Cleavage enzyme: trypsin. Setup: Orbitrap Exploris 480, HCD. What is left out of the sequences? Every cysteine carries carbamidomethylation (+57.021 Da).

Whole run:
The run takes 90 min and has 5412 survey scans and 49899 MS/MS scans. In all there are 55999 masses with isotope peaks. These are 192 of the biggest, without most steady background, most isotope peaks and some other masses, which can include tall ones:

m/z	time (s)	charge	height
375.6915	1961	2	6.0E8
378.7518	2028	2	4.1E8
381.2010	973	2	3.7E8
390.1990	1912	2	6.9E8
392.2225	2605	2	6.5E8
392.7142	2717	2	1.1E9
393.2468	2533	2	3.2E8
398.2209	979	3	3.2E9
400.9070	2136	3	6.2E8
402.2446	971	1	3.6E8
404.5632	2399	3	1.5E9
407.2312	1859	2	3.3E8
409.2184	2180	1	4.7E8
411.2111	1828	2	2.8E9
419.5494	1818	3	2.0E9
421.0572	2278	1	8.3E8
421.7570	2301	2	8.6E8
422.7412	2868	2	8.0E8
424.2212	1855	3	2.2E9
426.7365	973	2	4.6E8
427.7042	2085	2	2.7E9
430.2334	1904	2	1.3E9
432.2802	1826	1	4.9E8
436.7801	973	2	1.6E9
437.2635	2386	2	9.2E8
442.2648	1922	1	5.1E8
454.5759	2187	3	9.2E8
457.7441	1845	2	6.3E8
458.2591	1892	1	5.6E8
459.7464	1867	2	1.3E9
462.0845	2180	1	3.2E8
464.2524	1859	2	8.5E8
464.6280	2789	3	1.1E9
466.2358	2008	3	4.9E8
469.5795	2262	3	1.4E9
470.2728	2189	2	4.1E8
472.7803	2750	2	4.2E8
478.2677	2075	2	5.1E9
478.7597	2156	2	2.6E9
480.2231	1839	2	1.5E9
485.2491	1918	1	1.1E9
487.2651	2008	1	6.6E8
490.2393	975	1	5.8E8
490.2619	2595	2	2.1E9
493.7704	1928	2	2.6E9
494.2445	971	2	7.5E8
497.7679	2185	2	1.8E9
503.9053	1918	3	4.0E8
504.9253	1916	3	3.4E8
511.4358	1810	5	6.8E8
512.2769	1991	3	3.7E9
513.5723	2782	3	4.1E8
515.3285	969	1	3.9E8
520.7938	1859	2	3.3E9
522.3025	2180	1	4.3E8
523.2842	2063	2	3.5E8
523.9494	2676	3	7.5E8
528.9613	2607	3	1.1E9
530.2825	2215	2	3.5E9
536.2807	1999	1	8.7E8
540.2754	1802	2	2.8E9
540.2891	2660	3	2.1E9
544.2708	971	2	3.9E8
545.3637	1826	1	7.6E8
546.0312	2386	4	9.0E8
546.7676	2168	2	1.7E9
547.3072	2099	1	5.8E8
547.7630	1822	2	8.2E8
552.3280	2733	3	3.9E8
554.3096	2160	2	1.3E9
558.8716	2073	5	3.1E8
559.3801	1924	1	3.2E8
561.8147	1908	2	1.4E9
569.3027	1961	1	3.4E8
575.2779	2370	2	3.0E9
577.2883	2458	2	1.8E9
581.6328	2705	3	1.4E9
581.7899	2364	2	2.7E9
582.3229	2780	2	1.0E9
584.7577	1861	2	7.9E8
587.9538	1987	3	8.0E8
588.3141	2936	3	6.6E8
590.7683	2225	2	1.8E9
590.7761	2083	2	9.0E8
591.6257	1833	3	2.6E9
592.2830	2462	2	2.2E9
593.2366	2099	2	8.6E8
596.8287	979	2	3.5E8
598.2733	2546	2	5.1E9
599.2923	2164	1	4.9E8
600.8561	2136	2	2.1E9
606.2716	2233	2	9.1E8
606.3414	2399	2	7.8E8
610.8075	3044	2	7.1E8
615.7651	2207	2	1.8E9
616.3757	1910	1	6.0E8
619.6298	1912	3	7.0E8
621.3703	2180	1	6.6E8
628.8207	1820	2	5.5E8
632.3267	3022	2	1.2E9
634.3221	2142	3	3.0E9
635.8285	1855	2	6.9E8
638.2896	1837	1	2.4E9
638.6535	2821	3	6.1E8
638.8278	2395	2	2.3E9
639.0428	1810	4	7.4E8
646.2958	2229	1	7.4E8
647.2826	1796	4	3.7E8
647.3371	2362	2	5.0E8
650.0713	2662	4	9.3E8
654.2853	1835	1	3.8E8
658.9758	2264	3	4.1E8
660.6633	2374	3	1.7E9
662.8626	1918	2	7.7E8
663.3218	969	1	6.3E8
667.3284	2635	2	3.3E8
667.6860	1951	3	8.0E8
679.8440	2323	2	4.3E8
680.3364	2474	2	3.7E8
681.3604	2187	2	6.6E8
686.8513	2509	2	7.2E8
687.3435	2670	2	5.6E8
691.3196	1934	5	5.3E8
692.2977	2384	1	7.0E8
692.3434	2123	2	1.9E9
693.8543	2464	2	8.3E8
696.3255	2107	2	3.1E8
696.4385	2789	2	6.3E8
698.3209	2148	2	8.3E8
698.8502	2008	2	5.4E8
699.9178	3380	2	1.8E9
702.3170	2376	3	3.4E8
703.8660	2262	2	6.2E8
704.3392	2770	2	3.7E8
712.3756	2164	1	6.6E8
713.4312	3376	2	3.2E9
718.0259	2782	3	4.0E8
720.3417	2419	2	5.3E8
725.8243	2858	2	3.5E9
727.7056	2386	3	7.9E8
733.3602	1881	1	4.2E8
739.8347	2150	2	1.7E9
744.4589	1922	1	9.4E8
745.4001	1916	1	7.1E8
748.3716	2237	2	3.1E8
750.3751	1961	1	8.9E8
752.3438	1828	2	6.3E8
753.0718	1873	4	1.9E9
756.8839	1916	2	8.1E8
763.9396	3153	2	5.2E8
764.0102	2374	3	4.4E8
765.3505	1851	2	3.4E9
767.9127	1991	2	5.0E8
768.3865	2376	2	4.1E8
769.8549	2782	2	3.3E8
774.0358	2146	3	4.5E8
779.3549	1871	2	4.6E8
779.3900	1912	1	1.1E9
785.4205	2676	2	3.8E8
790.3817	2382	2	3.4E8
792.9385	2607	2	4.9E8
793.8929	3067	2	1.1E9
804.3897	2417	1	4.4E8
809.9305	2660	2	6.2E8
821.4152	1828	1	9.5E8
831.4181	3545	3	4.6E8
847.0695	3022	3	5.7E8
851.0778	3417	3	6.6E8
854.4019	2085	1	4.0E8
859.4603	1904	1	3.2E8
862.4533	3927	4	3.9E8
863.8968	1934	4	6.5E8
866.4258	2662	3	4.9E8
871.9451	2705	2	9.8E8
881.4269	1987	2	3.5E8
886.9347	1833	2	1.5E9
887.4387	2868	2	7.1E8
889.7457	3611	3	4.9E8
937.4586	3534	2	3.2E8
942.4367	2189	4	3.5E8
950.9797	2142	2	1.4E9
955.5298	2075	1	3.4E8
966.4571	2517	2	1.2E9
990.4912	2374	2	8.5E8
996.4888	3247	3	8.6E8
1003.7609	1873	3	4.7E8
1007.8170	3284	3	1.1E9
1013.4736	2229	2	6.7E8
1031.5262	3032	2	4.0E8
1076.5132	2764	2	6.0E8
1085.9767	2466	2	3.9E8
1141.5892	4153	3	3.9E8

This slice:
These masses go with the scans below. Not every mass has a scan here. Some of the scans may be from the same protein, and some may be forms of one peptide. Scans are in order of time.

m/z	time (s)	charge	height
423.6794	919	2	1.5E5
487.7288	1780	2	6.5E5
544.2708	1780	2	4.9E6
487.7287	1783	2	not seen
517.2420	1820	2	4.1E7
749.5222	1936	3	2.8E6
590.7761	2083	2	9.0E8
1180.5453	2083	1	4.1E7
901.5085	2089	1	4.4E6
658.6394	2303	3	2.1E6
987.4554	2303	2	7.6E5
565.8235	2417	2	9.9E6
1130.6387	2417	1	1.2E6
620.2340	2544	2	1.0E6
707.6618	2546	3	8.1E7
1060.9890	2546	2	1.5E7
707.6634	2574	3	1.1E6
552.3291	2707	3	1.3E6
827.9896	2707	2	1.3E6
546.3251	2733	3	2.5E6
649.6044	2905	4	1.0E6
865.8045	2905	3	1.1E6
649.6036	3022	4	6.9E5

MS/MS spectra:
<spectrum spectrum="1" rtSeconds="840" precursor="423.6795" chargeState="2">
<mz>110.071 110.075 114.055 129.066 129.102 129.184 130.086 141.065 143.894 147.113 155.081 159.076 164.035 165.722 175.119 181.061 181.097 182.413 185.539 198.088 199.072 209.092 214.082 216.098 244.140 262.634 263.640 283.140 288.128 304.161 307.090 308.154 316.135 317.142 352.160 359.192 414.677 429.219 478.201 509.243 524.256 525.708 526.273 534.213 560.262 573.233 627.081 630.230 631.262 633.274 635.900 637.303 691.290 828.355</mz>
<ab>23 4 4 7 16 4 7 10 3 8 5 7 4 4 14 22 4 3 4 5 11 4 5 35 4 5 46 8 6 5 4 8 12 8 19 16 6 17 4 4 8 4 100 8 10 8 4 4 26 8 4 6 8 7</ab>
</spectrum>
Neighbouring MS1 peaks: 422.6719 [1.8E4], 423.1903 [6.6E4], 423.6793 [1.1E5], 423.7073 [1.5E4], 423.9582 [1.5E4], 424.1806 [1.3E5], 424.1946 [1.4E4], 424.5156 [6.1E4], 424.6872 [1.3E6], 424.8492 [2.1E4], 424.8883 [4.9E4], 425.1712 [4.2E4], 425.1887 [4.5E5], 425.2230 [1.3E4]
Suggested sequence: QSPDDER (confidence 0.90)
Source protein: Glycinin G4 (GY4, P02858)
Peak labels: {"y1": 175.12, "y2": 304.16, "y4": 534.21, "y5": 631.26, "y5++": 316.14, "b2": 216.10, "b2-H2O": 198.09, "b2-NH3": 199.07, "precursor-H2O++": 414.68}

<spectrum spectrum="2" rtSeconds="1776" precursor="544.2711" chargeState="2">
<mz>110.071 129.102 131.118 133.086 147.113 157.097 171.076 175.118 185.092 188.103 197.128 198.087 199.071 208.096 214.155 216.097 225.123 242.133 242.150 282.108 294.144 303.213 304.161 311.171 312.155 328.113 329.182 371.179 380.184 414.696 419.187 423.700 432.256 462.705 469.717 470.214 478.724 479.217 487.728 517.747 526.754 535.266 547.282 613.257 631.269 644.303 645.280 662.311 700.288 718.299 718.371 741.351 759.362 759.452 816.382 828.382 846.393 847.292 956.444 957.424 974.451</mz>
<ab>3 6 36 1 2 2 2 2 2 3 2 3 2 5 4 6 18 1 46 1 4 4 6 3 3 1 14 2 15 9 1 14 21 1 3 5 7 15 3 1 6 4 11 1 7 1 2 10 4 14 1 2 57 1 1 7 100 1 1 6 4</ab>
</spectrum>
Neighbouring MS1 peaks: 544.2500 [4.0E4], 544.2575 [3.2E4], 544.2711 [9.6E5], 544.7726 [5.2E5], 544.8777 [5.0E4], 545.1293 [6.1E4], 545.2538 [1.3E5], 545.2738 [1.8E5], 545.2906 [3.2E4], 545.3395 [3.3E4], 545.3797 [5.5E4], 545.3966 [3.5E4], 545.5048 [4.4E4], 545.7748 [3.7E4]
Suggested sequence: LQSPDDERK (confidence 0.99)
Source protein: Glycinin G4 (GY4, P02858)
Peak labels: {"y1": 147.11, "y2": 303.21, "y3": 432.26, "y4": 547.28, "y5": 662.31, "y6": 759.36, "y6++": 380.18, "y7": 846.39, "y7++": 423.70, "y8": 974.45, "y8++": 487.73, "b2": 242.15, "b3": 329.18, "y1-H2O": 129.10, "y5-H2O": 644.30, "y5-NH3": 645.28, "y6-H2O": 741.35, "y6-H2O++": 371.18, "y7-H2O": 828.38, "y7-H2O++": 414.70, "y8-H2O": 956.44, "y8-NH3": 957.42, "y8-H2O++": 478.72, "y8-NH3++": 479.22, "b2-NH3": 225.12, "b3-H2O": 311.17, "b3-NH3": 312.16, "b8-NH3++": 462.71, "a2": 214.16, "precursor-H2O++": 535.27, "internal SP-CO": 157.10, "internal SP": 185.09, "internal QS-CO": 188.10, "internal QS-H2O": 198.09, "internal QS": 216.10, "internal PDD": 328.11, "internal PDDER": 613.26}

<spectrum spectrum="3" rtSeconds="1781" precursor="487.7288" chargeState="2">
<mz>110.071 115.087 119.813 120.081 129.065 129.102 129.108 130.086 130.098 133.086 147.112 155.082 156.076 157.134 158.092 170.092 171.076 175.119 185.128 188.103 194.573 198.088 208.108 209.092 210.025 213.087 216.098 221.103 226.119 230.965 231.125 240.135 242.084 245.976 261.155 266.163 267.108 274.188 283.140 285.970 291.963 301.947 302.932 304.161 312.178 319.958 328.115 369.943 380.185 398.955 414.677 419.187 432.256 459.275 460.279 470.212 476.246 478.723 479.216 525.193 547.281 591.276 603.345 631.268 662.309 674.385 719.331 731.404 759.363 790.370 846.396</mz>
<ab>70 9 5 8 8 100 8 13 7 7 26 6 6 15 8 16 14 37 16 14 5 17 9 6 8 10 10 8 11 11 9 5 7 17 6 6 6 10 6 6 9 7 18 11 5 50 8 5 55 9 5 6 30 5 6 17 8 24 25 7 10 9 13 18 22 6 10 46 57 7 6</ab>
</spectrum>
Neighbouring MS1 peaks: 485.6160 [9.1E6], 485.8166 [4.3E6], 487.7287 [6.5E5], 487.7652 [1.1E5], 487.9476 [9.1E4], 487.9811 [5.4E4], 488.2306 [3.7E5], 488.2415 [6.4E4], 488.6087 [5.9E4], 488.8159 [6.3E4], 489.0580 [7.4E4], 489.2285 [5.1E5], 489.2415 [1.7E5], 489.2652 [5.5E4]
Relative to scan 2, this peptide measures about 113.08 Da lighter. The two peak together, so the shorter may have broken off the longer in the ion source. Recurring here: scan 2's y1, y3, y4, y5, y6, y6++ and y7. Moved by the same mass: scan 2's b3 to 216.10 (b2 here).
Suggested sequence: QSPDDERK (confidence 0.99)
Source protein: Glycinin G4 (GY4, P02858)
Peak labels: {"y1": 147.11, "y3": 432.26, "y4": 547.28, "y5": 662.31, "y6": 759.36, "y6++": 380.19, "y7": 846.40, "b2": 216.10, "b7++": 414.68, "y1-H2O": 129.10, "y1-NH3": 130.09, "b2-H2O": 198.09, "b5-H2O": 525.19, "a2": 188.10, "precursor-H2O++": 478.72, "precursor-NH3++": 479.22, "internal PDD": 328.12}

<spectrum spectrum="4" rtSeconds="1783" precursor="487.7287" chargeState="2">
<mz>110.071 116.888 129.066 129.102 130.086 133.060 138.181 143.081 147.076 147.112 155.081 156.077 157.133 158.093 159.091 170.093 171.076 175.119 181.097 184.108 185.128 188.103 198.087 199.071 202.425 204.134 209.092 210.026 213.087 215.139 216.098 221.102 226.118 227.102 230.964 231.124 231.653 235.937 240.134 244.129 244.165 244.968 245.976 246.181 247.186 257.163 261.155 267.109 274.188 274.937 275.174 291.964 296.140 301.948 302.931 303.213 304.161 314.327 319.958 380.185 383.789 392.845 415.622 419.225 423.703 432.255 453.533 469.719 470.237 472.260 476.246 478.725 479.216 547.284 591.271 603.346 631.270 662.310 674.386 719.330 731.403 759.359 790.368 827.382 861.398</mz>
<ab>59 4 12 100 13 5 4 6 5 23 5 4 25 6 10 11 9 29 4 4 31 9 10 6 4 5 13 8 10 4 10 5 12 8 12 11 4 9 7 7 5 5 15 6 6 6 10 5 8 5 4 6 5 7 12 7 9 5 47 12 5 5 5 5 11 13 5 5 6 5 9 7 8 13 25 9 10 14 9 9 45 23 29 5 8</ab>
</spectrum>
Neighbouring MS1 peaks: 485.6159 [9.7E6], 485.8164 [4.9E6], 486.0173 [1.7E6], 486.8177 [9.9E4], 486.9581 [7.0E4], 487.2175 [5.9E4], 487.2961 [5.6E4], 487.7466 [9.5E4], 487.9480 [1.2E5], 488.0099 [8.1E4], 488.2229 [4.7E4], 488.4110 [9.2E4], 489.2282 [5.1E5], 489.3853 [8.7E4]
Same precursor as scan 3 and at about the same time. The peaks in common include that scan's b2, y1, y3, y4, y5, y6 and y6++.
Suggested sequence: QSPDDERK (confidence 0.99)
Source protein: Glycinin G4 (GY4, P02858)
Peak labels: {"y1": 147.11, "y2": 303.21, "y3": 432.26, "y4": 547.28, "y5": 662.31, "y6": 759.36, "y6++": 380.19, "y7++": 423.70, "b2": 216.10, "y1-H2O": 129.10, "y1-NH3": 130.09, "b2-H2O": 198.09, "b2-NH3": 199.07, "a2": 188.10, "precursor-H2O++": 478.73, "precursor-NH3++": 479.22}

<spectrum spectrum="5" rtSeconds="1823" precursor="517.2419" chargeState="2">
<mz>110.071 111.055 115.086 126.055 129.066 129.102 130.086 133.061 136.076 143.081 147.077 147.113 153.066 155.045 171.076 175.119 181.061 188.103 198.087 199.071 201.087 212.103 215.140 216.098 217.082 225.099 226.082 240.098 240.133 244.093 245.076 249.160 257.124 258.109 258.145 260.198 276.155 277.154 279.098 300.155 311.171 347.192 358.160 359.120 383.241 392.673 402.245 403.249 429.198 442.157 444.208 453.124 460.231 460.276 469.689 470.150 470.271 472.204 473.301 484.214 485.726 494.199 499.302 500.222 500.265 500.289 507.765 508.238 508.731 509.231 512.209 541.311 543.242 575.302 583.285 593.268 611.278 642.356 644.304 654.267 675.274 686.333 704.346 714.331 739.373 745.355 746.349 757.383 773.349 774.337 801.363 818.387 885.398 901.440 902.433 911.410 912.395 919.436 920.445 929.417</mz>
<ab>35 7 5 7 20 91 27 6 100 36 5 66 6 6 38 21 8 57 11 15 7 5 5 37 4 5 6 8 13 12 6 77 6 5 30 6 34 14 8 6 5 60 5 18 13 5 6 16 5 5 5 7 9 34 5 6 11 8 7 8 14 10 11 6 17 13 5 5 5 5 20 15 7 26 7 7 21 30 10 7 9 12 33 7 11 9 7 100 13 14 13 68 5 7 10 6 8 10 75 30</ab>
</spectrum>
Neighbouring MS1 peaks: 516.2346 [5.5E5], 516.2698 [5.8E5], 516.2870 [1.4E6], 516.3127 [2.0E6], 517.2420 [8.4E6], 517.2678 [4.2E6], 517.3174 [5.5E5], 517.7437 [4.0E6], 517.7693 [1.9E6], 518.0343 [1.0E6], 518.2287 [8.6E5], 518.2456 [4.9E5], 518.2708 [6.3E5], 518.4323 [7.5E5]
Suggested sequence: NTNEDIAEK (confidence 0.99)
Source protein: Glycinin G4 (GY4, P02858)
Peak labels: {"y1": 147.11, "y2": 276.16, "y3": 347.19, "y4": 460.28, "y5": 575.30, "y6": 704.35, "y7": 818.39, "y8": 919.44, "b2": 216.10, "y1-H2O": 129.10, "y1-NH3": 130.09, "y2-H2O": 258.15, "y6-H2O": 686.33, "y7-NH3": 801.36, "b2-H2O": 198.09, "b2-NH3": 199.07, "b4-NH3": 442.16, "a2": 188.10, "precursor-H2O++": 508.24, "precursor-NH3++": 508.73, "internal DIA": 300.16, "internal EDI": 358.16, "internal NED": 359.12, "internal EDIA": 429.20, "internal NEDI": 472.20, "precursor-NH3++ isotope": 509.23}

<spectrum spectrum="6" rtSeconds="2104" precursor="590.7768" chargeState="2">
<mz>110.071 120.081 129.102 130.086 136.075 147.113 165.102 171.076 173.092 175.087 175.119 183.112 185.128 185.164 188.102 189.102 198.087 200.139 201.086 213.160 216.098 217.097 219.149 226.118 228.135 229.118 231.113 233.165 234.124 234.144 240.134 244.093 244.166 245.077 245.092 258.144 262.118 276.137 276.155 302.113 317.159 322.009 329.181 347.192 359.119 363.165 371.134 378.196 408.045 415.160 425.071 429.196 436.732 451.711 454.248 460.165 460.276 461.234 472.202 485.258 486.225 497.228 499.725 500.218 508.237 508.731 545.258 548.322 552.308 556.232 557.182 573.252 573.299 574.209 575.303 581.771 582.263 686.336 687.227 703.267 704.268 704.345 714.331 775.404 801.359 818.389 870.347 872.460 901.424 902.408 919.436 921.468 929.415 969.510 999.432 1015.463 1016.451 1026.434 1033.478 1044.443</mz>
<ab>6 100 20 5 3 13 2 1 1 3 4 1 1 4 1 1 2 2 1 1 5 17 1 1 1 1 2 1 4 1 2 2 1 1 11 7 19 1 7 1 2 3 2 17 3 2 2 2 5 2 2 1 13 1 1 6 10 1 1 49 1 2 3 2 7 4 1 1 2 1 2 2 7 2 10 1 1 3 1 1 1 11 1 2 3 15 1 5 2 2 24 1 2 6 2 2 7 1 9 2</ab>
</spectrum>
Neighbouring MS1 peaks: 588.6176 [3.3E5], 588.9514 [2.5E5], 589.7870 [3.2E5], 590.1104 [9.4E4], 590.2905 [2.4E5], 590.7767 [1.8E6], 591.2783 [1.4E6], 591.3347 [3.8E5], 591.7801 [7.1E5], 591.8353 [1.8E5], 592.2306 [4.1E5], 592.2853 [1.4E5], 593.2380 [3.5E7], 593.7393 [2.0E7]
Relative to scan 5, this peptide measures about 147.07 Da heavier. Shared peaks include scan 5's y1, y2, y3, y4, y5, y6, y7 and y8. Moved by the same mass: scan 5's b2 to 363.17 (b3 here).
Suggested sequence: FNTNEDIAEK (confidence 0.99)
Source protein: Glycinin G4 (GY4, P02858)
Peak labels: {"y1": 147.11, "y2": 276.16, "y3": 347.19, "y4": 460.28, "y5": 575.30, "y6": 704.35, "y7": 818.39, "y8": 919.44, "y9": 1033.48, "b2": 262.12, "b3": 363.17, "y1-H2O": 129.10, "y1-NH3": 130.09, "y2-H2O": 258.14, "y3-H2O": 329.18, "y6-H2O": 686.34, "y7-NH3": 801.36, "y8-H2O": 901.42, "y8-NH3": 902.41, "y8-NH3++": 451.71, "y9-H2O": 1015.46, "y9-H2O++": 508.24, "y9-NH3++": 508.73, "b2-NH3": 245.09, "b6-H2O": 703.27, "a2": 234.12, "precursor-H2O++": 581.77, "precursor-NH3++": 582.26, "internal AE-CO": 173.09, "internal IA": 185.13, "internal NT-CO": 188.10, "internal NT-H2O": 198.09, "internal AE": 201.09, "internal NT": 216.10, "internal DI": 229.12, "internal NE": 244.09, "internal ED": 245.08, "internal NED": 359.12, "internal EDIA": 429.20, "internal TNED": 460.17, "internal NEDI": 472.20, "imm. F": 120.08}

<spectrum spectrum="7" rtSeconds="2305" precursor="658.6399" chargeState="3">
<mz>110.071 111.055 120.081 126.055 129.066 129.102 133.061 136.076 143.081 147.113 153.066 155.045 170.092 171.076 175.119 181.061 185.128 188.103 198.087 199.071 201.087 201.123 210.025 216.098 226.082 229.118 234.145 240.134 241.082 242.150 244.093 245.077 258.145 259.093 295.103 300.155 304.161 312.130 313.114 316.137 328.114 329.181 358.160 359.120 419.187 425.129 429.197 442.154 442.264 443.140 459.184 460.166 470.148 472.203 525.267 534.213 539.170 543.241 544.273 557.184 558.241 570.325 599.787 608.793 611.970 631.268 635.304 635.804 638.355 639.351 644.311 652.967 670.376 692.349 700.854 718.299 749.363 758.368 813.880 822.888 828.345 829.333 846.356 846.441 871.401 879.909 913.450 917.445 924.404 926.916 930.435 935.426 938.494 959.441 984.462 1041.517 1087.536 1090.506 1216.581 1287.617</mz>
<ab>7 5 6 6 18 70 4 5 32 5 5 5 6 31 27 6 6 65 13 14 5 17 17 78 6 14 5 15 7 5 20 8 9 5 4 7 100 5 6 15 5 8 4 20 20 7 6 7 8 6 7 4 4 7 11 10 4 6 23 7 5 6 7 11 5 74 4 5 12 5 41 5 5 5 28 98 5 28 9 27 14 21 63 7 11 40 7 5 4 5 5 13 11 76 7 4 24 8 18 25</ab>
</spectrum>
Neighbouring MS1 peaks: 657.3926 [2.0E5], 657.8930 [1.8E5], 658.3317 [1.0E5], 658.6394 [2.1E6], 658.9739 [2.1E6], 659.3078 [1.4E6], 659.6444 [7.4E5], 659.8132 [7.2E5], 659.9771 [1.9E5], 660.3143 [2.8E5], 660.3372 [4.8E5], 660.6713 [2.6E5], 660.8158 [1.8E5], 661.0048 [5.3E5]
Against scan 5, the neutral mass is about 940.43 Da heavier. The peaks in common include that scan's b2. Moved by the same mass: scan 5's y1 to 1087.54 (y9 here), y2 to 1216.58 (y10 here), y3 to 1287.62 (y11 here).
Suggested sequence: NTNEDIAEKLQSPDDER (confidence 0.99)
Source protein: Glycinin G4 (GY4, P02858)
Peak labels: {"y1": 175.12, "y2": 304.16, "y3": 419.19, "y4": 534.21, "y5": 631.27, "y5++": 316.14, "y6": 718.30, "y7": 846.36, "y8": 959.44, "y9": 1087.54, "y9++": 544.27, "y10": 1216.58, "y10++": 608.79, "y11": 1287.62, "y11++": 644.31, "y12++": 700.85, "y13++": 758.37, "y14++": 822.89, "y15++": 879.91, "y16++": 930.44, "b2": 216.10, "b4": 459.18, "y7-H2O": 828.35, "y7-NH3": 829.33, "y10-H2O++": 599.79, "y11-H2O++": 635.30, "y11-NH3++": 635.80, "y13-H2O++": 749.36, "y14-H2O++": 813.88, "y15-NH3++": 871.40, "b2-H2O": 198.09, "b2-NH3": 199.07, "b3-H2O": 312.13, "b3-NH3": 313.11, "b4-NH3": 442.15, "b5-NH3": 557.18, "a2": 188.10, "precursor-NH3+++": 652.97, "internal IA": 185.13, "internal AE": 201.09, "internal DI-CO": 201.12, "internal NE-H2O": 226.08, "internal DI": 229.12, "internal EK-H2O": 240.13, "internal LQ": 242.15, "internal NE": 244.09, "internal ED": 245.08, "internal EK": 258.15, "internal DIA": 300.16, "internal PDD": 328.11, "internal AEK": 329.18, "internal EDI": 358.16, "internal NED": 359.12, "internal EDIA": 429.20, "internal IAEK": 442.26, "internal TNED": 460.17, "internal NEDI": 472.20}

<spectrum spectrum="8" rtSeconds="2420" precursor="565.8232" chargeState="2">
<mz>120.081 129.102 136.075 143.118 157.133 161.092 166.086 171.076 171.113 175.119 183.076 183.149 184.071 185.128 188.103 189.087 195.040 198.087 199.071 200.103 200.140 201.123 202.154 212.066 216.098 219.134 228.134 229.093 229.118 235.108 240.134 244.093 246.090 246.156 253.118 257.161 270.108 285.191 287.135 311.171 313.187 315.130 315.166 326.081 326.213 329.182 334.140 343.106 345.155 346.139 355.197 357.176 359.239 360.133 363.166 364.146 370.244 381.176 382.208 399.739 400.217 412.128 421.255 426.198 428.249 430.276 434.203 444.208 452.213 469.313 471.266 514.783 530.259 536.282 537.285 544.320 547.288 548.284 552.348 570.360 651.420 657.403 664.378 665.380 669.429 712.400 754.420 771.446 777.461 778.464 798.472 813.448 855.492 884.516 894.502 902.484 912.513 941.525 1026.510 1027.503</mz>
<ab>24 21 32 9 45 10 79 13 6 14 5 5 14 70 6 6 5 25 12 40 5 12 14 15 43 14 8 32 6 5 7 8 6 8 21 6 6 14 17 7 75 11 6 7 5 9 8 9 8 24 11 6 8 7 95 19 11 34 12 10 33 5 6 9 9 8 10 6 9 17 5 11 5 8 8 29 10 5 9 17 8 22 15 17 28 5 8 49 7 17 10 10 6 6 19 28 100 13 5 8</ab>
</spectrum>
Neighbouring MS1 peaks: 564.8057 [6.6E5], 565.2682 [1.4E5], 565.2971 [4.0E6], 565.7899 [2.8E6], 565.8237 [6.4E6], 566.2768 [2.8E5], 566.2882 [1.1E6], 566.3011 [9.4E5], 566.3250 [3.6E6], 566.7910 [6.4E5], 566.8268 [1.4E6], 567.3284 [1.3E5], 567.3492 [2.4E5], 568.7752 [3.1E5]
Suggested sequence: KQIVTVEGGLS (confidence 0.99)
Source protein: Glycinin G4 (GY4, P02858) (or a close relative)
Peak labels: {"y2": 219.13, "b2": 257.16, "b3": 370.24, "b4": 469.31, "b5": 570.36, "b6": 669.43, "b7": 798.47, "b7++": 399.74, "b8": 855.49, "b8++": 428.25, "b9": 912.51, "y2-H2O": 201.12, "y4-H2O": 315.17, "y5-H2O": 444.21, "b2-NH3": 240.13, "b5-H2O": 552.35, "b6-H2O": 651.42, "b6-H2O++": 326.21, "b9-H2O": 894.50, "a9": 884.52}

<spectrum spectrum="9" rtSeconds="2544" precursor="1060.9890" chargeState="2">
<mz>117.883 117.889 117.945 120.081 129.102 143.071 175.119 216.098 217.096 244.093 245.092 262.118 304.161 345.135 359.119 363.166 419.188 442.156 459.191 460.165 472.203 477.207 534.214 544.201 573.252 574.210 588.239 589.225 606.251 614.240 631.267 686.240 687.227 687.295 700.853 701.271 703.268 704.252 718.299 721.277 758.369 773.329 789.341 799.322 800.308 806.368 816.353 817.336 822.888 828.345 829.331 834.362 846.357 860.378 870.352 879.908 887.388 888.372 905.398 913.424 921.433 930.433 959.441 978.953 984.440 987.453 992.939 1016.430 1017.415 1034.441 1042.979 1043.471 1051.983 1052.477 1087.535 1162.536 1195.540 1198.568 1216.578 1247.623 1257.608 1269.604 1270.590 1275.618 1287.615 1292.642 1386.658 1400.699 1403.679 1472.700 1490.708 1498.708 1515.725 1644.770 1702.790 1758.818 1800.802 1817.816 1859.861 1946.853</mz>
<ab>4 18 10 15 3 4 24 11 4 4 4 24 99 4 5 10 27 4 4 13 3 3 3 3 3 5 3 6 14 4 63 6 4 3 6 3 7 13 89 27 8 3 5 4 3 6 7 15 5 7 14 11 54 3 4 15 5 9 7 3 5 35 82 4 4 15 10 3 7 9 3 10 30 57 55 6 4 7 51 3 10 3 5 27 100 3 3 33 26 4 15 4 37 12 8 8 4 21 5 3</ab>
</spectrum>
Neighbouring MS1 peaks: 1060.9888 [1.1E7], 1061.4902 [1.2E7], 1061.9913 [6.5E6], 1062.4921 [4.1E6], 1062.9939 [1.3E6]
Against scan 7, the neutral mass is about 147.07 Da heavier. The peaks in common include that scan's y9, y10, y11, y12++, y13++, y14++, y15++ and y16++. Moved by the same mass: that scan's b2 to 363.17 (b3 here), b4 to 606.25 (b5 here).
Suggested sequence: FNTNEDIAEKLQSPDDER (confidence 0.99)
Source protein: Glycinin G4 (GY4, P02858)
Peak labels: {"y1": 175.12, "y2": 304.16, "y3": 419.19, "y4": 534.21, "y5": 631.27, "y6": 718.30, "y7": 846.36, "y8": 959.44, "y9": 1087.54, "y10": 1216.58, "y11": 1287.62, "y12": 1400.70, "y12++": 700.85, "y13": 1515.73, "y13++": 758.37, "y14": 1644.77, "y14++": 822.89, "y15": 1758.82, "y15++": 879.91, "y16": 1859.86, "y16++": 930.43, "y17++": 987.45, "b2": 262.12, "b3": 363.17, "b4": 477.21, "b5": 606.25, "b6": 721.28, "b7": 834.36, "b8": 905.40, "b9": 1034.44, "b10": 1162.54, "b11": 1275.62, "b12": 1403.68, "b13": 1490.71, "b15": 1702.79, "b16": 1817.82, "b17": 1946.85, "y5-NH3": 614.24, "y6-NH3": 701.27, "y7-H2O": 828.35, "y7-NH3": 829.33, "y10-H2O": 1198.57, "y11-H2O": 1269.60, "y11-NH3": 1270.59, "y13-NH3": 1498.71, "y16-H2O++": 921.43, "b2-NH3": 245.09, "b5-H2O": 588.24, "b5-NH3": 589.23, "b6-H2O": 703.27, "b6-NH3": 704.25, "b7-H2O": 816.35, "b7-NH3": 817.34, "b8-H2O": 887.39, "b8-NH3": 888.37, "b9-H2O": 1016.43, "b9-NH3": 1017.42, "b11-H2O": 1257.61, "b12-NH3": 1386.66, "b13-H2O": 1472.70, "b16-NH3": 1800.80, "a7": 806.37, "a11": 1247.62, "precursor-H2O++": 1051.98, "precursor-NH3++": 1052.48, "internal NT": 216.10, "internal NE": 244.09, "internal NED": 359.12, "internal TNED": 460.17, "internal NEDI": 472.20, "imm. F": 120.08}

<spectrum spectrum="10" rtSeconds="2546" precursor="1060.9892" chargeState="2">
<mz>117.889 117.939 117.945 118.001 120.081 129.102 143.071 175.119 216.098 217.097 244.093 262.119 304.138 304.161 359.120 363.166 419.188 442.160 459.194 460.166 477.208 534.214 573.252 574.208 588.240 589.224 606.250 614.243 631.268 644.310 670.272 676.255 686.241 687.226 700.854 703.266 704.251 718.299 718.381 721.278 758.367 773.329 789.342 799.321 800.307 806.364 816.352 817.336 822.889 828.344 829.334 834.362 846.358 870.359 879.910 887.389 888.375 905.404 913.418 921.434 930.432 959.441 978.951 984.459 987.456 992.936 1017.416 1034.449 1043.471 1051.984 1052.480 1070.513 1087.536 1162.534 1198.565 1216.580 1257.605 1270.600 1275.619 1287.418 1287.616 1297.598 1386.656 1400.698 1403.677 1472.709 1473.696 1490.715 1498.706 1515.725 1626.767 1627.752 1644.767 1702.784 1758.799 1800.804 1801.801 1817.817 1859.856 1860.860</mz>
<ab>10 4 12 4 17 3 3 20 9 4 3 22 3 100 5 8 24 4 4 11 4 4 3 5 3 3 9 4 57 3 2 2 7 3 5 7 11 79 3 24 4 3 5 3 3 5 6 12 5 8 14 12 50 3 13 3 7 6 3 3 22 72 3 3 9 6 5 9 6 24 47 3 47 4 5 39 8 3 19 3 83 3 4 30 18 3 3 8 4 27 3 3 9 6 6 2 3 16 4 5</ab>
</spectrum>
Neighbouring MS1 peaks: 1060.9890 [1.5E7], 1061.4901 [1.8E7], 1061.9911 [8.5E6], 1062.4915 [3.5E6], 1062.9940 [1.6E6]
The same precursor as scan 9 and at about the same time. Shared peaks include scan 9's y13++, y14, y14++, y15, y15++, y16, y16++ and y17++.
Suggested sequence: FNTNEDIAEKLQSPDDER (confidence 0.99)
Source protein: Glycinin G4 (GY4, P02858)
Peak labels: {"y1": 175.12, "y2": 304.16, "y3": 419.19, "y4": 534.21, "y5": 631.27, "y6": 718.30, "y7": 846.36, "y8": 959.44, "y9": 1087.54, "y10": 1216.58, "y11": 1287.62, "y11++": 644.31, "y12": 1400.70, "y12++": 700.85, "y13": 1515.73, "y13++": 758.37, "y14": 1644.77, "y14++": 822.89, "y15": 1758.80, "y15++": 879.91, "y16": 1859.86, "y16++": 930.43, "y17++": 987.46, "b2": 262.12, "b3": 363.17, "b4": 477.21, "b5": 606.25, "b6": 721.28, "b7": 834.36, "b8": 905.40, "b9": 1034.45, "b10": 1162.53, "b11": 1275.62, "b12": 1403.68, "b13": 1490.72, "b15": 1702.78, "b16": 1817.82, "y5-NH3": 614.24, "y7-H2O": 828.34, "y7-NH3": 829.33, "y9-NH3": 1070.51, "y10-H2O": 1198.57, "y11-NH3": 1270.60, "y13-NH3": 1498.71, "y14-H2O": 1626.77, "y14-NH3": 1627.75, "y16-H2O++": 921.43, "y17-NH3++": 978.95, "b4-H2O": 459.19, "b5-H2O": 588.24, "b5-NH3": 589.22, "b6-H2O": 703.27, "b6-NH3": 704.25, "b7-H2O": 816.35, "b7-NH3": 817.34, "b8-H2O": 887.39, "b8-NH3": 888.38, "b9-NH3": 1017.42, "b11-H2O": 1257.61, "b12-NH3": 1386.66, "b13-H2O": 1472.71, "b13-NH3": 1473.70, "b16-NH3": 1800.80, "a7": 806.36, "precursor-H2O++": 1051.98, "precursor-NH3++": 1052.48, "internal NT": 216.10, "internal NE": 244.09, "internal NED": 359.12, "internal TNED": 460.17, "imm. F": 120.08, "b16-NH3 isotope": 1801.80, "y16 isotope": 1860.86}

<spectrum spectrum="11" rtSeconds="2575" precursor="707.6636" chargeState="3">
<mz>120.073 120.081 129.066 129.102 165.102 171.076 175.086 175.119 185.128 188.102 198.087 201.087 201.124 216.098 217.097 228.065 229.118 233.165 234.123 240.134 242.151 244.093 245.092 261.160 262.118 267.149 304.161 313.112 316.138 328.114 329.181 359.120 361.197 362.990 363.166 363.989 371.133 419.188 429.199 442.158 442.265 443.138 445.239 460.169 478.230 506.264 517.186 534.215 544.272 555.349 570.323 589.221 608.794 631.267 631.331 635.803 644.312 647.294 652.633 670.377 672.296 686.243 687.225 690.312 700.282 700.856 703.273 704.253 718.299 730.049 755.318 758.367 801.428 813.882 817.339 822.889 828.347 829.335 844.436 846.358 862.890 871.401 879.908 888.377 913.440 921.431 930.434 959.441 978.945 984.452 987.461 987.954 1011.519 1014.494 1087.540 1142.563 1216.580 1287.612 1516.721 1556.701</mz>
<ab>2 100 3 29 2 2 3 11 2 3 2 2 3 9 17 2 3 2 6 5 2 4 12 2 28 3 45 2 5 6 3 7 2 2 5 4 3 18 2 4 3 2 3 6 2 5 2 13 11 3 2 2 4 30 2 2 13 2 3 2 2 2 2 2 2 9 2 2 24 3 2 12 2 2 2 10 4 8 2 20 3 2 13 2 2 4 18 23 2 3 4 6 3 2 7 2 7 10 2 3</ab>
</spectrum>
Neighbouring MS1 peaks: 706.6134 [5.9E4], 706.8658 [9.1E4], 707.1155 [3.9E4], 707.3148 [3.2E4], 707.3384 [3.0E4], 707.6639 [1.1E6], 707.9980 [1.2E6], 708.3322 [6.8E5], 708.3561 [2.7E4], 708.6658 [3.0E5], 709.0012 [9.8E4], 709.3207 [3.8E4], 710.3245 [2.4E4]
The same neutral mass as scan 10, in a different charge state and at about the same time. Shared peaks include scan 10's y11, y11++, y12++, y13++, y14++, y15++, y16++ and y17++.
Suggested sequence: FNTNEDIAEKLQSPDDER (confidence 0.99)
Source protein: Glycinin G4 (GY4, P02858)
Peak labels: {"y1": 175.12, "y2": 304.16, "y3": 419.19, "y4": 534.22, "y5": 631.27, "y5++": 316.14, "y6": 718.30, "y7": 846.36, "y8": 959.44, "y9": 1087.54, "y9++": 544.27, "y10": 1216.58, "y10++": 608.79, "y11": 1287.61, "y11++": 644.31, "y12++": 700.86, "y13++": 758.37, "y14++": 822.89, "y15++": 879.91, "y16++": 930.43, "y17++": 987.46, "b2": 262.12, "b3": 363.17, "y4-NH3": 517.19, "y7-H2O": 828.35, "y7-NH3": 829.34, "y11-NH3++": 635.80, "y14-H2O++": 813.88, "y15-NH3++": 871.40, "y16-H2O++": 921.43, "y17-NH3++": 978.95, "b2-NH3": 245.09, "b5-NH3": 589.22, "b6-H2O": 703.27, "b6-NH3": 704.25, "b7-NH3": 817.34, "b8-NH3": 888.38, "a2": 234.12, "internal IA": 185.13, "internal NT-CO": 188.10, "internal NT-H2O": 198.09, "internal AE": 201.09, "internal DI-CO": 201.12, "internal NT": 216.10, "internal DI": 229.12, "internal LQ": 242.15, "internal NE": 244.09, "internal PDD": 328.11, "internal AEK": 329.18, "internal NED": 359.12, "internal EDIA": 429.20, "internal IAEK": 442.27, "internal TNED": 460.17, "imm. F": 120.08, "y17++ isotope": 987.95}

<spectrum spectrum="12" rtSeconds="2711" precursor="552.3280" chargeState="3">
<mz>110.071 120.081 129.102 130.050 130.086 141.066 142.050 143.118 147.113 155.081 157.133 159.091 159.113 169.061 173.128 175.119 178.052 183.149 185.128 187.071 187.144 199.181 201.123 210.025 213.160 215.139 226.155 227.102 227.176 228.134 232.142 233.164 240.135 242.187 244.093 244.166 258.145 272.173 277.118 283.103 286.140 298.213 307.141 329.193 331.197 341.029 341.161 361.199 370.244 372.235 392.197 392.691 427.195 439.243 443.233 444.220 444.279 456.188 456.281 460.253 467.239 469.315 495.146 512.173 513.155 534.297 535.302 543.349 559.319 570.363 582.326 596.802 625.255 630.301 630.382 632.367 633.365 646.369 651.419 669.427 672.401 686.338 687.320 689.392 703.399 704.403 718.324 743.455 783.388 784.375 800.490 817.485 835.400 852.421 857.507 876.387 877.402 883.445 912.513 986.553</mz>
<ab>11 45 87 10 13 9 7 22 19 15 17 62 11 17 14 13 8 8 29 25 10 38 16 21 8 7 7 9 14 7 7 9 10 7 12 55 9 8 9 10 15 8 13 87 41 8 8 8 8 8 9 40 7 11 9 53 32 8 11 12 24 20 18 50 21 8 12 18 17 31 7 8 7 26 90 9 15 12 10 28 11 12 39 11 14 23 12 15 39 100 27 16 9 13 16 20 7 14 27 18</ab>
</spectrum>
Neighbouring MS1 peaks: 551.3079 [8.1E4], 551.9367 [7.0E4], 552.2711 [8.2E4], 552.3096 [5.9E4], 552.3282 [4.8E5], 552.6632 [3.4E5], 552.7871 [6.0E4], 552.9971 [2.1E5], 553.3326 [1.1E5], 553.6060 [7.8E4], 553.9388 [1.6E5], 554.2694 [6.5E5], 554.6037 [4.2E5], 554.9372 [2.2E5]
Against scan 8, this peptide measures about 524.33 Da heavier. Recurring here: scan 8's b3, b4, b5, b6 and b9. Moved by the same mass: that scan's y2 to 743.46 (y7 here).
Suggested sequence: KQIVTVEGGLSVISPK (confidence 0.99)
Source protein: Glycinin G4 (GY4, P02858) (or a close relative)
Peak labels: {"y1": 147.11, "y2": 244.17, "y3": 331.20, "y4": 444.28, "y5": 543.35, "y6": 630.38, "y7": 743.46, "y7++": 372.24, "y8": 800.49, "y9": 857.51, "y10": 986.55, "b3": 370.24, "b4": 469.32, "b5": 570.36, "b6": 669.43, "b9": 912.51, "y1-H2O": 129.10, "y1-NH3": 130.09, "b2-NH3": 240.14, "b2-H2O++": 120.08, "b4-H2O++": 226.16, "b6-H2O": 651.42, "internal GGL": 228.13, "internal EGG": 244.09, "internal GLS": 258.15, "internal VEG": 286.14}

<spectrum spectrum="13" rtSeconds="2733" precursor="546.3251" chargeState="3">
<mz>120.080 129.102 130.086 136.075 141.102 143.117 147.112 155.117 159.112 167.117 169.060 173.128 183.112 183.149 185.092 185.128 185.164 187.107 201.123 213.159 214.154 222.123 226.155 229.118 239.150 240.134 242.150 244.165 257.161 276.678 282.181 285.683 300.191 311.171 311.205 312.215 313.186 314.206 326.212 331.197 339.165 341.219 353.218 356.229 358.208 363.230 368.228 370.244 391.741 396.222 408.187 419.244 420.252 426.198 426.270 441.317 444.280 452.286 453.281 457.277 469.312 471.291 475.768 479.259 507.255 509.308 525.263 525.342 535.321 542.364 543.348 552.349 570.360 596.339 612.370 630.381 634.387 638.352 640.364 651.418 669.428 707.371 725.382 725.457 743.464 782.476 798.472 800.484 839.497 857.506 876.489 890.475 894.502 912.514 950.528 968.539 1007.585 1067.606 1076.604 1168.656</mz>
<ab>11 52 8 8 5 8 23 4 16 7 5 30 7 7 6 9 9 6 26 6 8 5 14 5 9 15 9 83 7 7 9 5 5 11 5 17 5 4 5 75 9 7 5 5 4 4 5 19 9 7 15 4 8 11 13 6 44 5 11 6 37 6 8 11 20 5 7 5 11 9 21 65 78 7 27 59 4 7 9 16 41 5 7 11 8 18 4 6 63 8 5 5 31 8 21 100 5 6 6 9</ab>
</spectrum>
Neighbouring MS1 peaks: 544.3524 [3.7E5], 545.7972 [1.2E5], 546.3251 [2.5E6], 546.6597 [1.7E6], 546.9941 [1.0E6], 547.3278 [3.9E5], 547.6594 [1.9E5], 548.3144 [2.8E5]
Suggested sequence: unassigned

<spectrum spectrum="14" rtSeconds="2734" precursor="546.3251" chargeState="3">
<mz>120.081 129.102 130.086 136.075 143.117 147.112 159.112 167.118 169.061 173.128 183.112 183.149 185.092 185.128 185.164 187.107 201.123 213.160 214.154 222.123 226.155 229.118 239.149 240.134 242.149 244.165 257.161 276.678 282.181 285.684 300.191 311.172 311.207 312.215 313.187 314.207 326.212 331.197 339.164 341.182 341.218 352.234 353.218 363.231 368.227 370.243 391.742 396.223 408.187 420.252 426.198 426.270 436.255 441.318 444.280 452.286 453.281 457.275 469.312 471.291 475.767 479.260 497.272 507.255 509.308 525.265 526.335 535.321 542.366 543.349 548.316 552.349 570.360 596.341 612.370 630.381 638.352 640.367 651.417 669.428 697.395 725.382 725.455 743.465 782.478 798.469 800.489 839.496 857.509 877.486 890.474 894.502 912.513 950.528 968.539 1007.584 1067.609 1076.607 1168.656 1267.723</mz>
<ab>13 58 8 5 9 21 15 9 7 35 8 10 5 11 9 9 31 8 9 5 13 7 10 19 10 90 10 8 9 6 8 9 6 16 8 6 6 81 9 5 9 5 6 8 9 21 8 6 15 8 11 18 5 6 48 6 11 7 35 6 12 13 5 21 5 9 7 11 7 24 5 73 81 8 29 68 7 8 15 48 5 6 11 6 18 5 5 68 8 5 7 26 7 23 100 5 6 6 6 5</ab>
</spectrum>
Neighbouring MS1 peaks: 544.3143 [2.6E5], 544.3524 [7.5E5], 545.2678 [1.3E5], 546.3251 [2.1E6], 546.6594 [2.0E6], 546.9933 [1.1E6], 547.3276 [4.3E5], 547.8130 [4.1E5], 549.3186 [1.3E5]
Suggested sequence: no reliable match

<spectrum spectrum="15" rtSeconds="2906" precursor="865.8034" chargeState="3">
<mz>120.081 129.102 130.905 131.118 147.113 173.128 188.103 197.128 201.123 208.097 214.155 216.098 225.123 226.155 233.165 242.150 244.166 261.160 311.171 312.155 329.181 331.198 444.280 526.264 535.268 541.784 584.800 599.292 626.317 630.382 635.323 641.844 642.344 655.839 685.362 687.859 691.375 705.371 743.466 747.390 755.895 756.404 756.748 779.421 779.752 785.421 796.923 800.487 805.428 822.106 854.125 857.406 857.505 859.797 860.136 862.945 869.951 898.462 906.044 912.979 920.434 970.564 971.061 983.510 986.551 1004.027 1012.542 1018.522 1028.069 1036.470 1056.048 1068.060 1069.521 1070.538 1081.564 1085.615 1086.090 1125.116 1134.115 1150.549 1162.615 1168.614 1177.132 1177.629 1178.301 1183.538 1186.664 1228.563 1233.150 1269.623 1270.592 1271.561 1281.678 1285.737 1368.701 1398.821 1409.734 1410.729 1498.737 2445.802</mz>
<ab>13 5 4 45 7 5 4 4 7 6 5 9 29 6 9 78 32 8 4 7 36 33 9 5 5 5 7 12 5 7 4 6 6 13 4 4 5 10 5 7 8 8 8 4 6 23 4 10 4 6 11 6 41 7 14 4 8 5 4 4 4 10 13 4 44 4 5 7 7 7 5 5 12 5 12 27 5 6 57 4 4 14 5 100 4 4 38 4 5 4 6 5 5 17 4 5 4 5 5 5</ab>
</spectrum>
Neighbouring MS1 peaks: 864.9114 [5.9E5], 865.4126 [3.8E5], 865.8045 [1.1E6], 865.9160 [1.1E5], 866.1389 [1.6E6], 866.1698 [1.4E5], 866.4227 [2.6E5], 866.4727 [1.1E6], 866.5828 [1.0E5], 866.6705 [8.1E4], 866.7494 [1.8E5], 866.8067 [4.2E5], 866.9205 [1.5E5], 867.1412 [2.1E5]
Against scan 12, the neutral mass is about 940.43 Da heavier. Shared peaks include that scan's y2, y3, y4, y6, y7, y8, y9 and y10. Moved by the same mass: that scan's b4 to 1409.73 (b12 here).
Suggested sequence: LQSPDDERKQIVTVEGGLSVISPK (confidence 0.99)
Source protein: Glycinin G4 (GY4, P02858)
Peak labels: {"y1": 147.11, "y2": 244.17, "y3": 331.20, "y4": 444.28, "y6": 630.38, "y7": 743.47, "y8": 800.49, "y9": 857.51, "y10": 986.55, "y11": 1085.62, "y12": 1186.66, "y13": 1285.74, "y14": 1398.82, "y17++": 906.04, "y18++": 970.56, "y19++": 1028.07, "y21++": 1134.12, "y22++": 1177.63, "y22+++": 785.42, "b2": 242.15, "b3": 329.18, "b9": 1069.52, "b9++": 535.27, "b10++": 599.29, "b11++": 655.84, "b12": 1409.73, "b12++": 705.37, "b13++": 755.90, "b14++": 805.43, "b15++": 869.95, "b16++": 898.46, "b18++": 983.51, "y1-H2O": 129.10, "y2-H2O": 226.16, "y21-H2O++": 1125.12, "y22-H2O++": 1168.61, "y23-NH3++": 1233.15, "b2-NH3": 225.12, "b3-H2O": 311.17, "b3-NH3": 312.16, "b9-H2O++": 526.26, "b13-NH3++": 747.39, "b14-NH3++": 796.92, "b19-NH3++": 1018.52, "b20-NH3++": 1068.06, "a2": 214.16, "precursor-H2O+++": 859.80, "precursor-NH3+++": 860.14, "internal VT-CO": 173.13, "internal QS-CO": 188.10, "internal VT": 201.12, "internal QS": 216.10, "y18++ isotope": 971.06, "b12 isotope": 1410.73}

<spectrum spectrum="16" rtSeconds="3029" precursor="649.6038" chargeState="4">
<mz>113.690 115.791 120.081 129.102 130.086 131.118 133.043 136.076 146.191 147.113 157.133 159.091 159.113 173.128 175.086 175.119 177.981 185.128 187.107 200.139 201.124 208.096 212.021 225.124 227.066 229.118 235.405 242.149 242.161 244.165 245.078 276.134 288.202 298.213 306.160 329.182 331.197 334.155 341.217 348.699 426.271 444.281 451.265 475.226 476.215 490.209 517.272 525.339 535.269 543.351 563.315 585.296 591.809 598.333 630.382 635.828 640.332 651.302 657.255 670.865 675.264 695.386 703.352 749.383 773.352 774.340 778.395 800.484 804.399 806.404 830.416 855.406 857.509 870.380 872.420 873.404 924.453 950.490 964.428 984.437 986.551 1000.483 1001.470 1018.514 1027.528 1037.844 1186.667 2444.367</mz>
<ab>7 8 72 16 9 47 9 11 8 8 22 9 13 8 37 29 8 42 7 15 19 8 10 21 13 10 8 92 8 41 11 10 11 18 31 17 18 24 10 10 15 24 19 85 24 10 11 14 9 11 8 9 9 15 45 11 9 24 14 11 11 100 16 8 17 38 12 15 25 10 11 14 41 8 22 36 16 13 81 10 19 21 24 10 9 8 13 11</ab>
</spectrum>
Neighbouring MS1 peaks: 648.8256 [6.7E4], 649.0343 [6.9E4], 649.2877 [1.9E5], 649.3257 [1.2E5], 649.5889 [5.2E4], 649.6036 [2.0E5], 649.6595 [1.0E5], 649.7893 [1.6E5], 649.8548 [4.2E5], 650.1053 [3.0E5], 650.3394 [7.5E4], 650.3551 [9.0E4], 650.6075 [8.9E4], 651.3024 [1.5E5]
The same neutral mass as scan 15, in a different charge state, but 2 min later. The peaks in common include scan 15's y2, y3, y4, y6, y8, y9, y10 and y12.
Suggested sequence: LQSPDDERKQIVTVEGGLSVISPK (confidence 0.98)
Source protein: Glycinin G4 (GY4, P02858)
Peak labels: {"y1": 147.11, "y2": 244.17, "y3": 331.20, "y4": 444.28, "y5": 543.35, "y6": 630.38, "y8": 800.48, "y9": 857.51, "y10": 986.55, "y12": 1186.67, "b2": 242.15, "b3": 329.18, "b9++": 535.27, "y1-H2O": 129.10, "y1-NH3": 130.09, "y4-H2O": 426.27, "y5-H2O": 525.34, "b2-NH3": 225.12, "b19-NH3++": 1018.51, "internal QIV": 341.22}
Likely co-fragmented peptide: FWCTWQVDR (2+, m/z 649.29): y1 175.12, b2 334.16, y4 517.27, y5 703.35, y6 804.40, y7 964.43

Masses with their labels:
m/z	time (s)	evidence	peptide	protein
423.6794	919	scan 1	QSPDDER	GY4
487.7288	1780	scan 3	QSPDDERK	GY4
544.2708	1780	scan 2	LQSPDDERK	GY4
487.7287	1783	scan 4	QSPDDERK	GY4
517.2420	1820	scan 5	NTNEDIAEK	GY4
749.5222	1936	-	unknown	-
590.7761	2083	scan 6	FNTNEDIAEK	GY4
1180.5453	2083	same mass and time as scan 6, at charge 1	FNTNEDIAEK	GY4
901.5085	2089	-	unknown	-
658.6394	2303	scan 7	NTNEDIAEKLQSPDDER	GY4
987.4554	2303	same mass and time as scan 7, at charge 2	NTNEDIAEKLQSPDDER	GY4
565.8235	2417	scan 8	KQIVTVEGGLS	GY4 (or a close relative)
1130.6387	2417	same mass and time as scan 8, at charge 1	KQIVTVEGGLS	GY4 (or a close relative)
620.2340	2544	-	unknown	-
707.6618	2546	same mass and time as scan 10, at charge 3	FNTNEDIAEKLQSPDDER	GY4
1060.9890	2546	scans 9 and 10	FNTNEDIAEKLQSPDDER	GY4
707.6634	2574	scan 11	FNTNEDIAEKLQSPDDER	GY4
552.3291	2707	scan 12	KQIVTVEGGLSVISPK	GY4 (or a close relative)
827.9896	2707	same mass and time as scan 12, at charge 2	KQIVTVEGGLSVISPK	GY4 (or a close relative)
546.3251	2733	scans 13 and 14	unknown	-
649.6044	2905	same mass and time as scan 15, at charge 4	LQSPDDERKQIVTVEGGLSVISPK	GY4
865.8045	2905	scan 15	LQSPDDERKQIVTVEGGLSVISPK	GY4
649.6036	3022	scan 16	LQSPDDERKQIVTVEGGLSVISPK	GY4

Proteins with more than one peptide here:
- Scans 1, 2, 3, 4, 5, 6, 7, 8, 9, 10, 11, 12, 15 and 16: 10 peptides of Glycinin G4 (GY4, P02858). These scans cover residues 242-275 of its 563 residues. 2 of the peptides could also come from a close relative.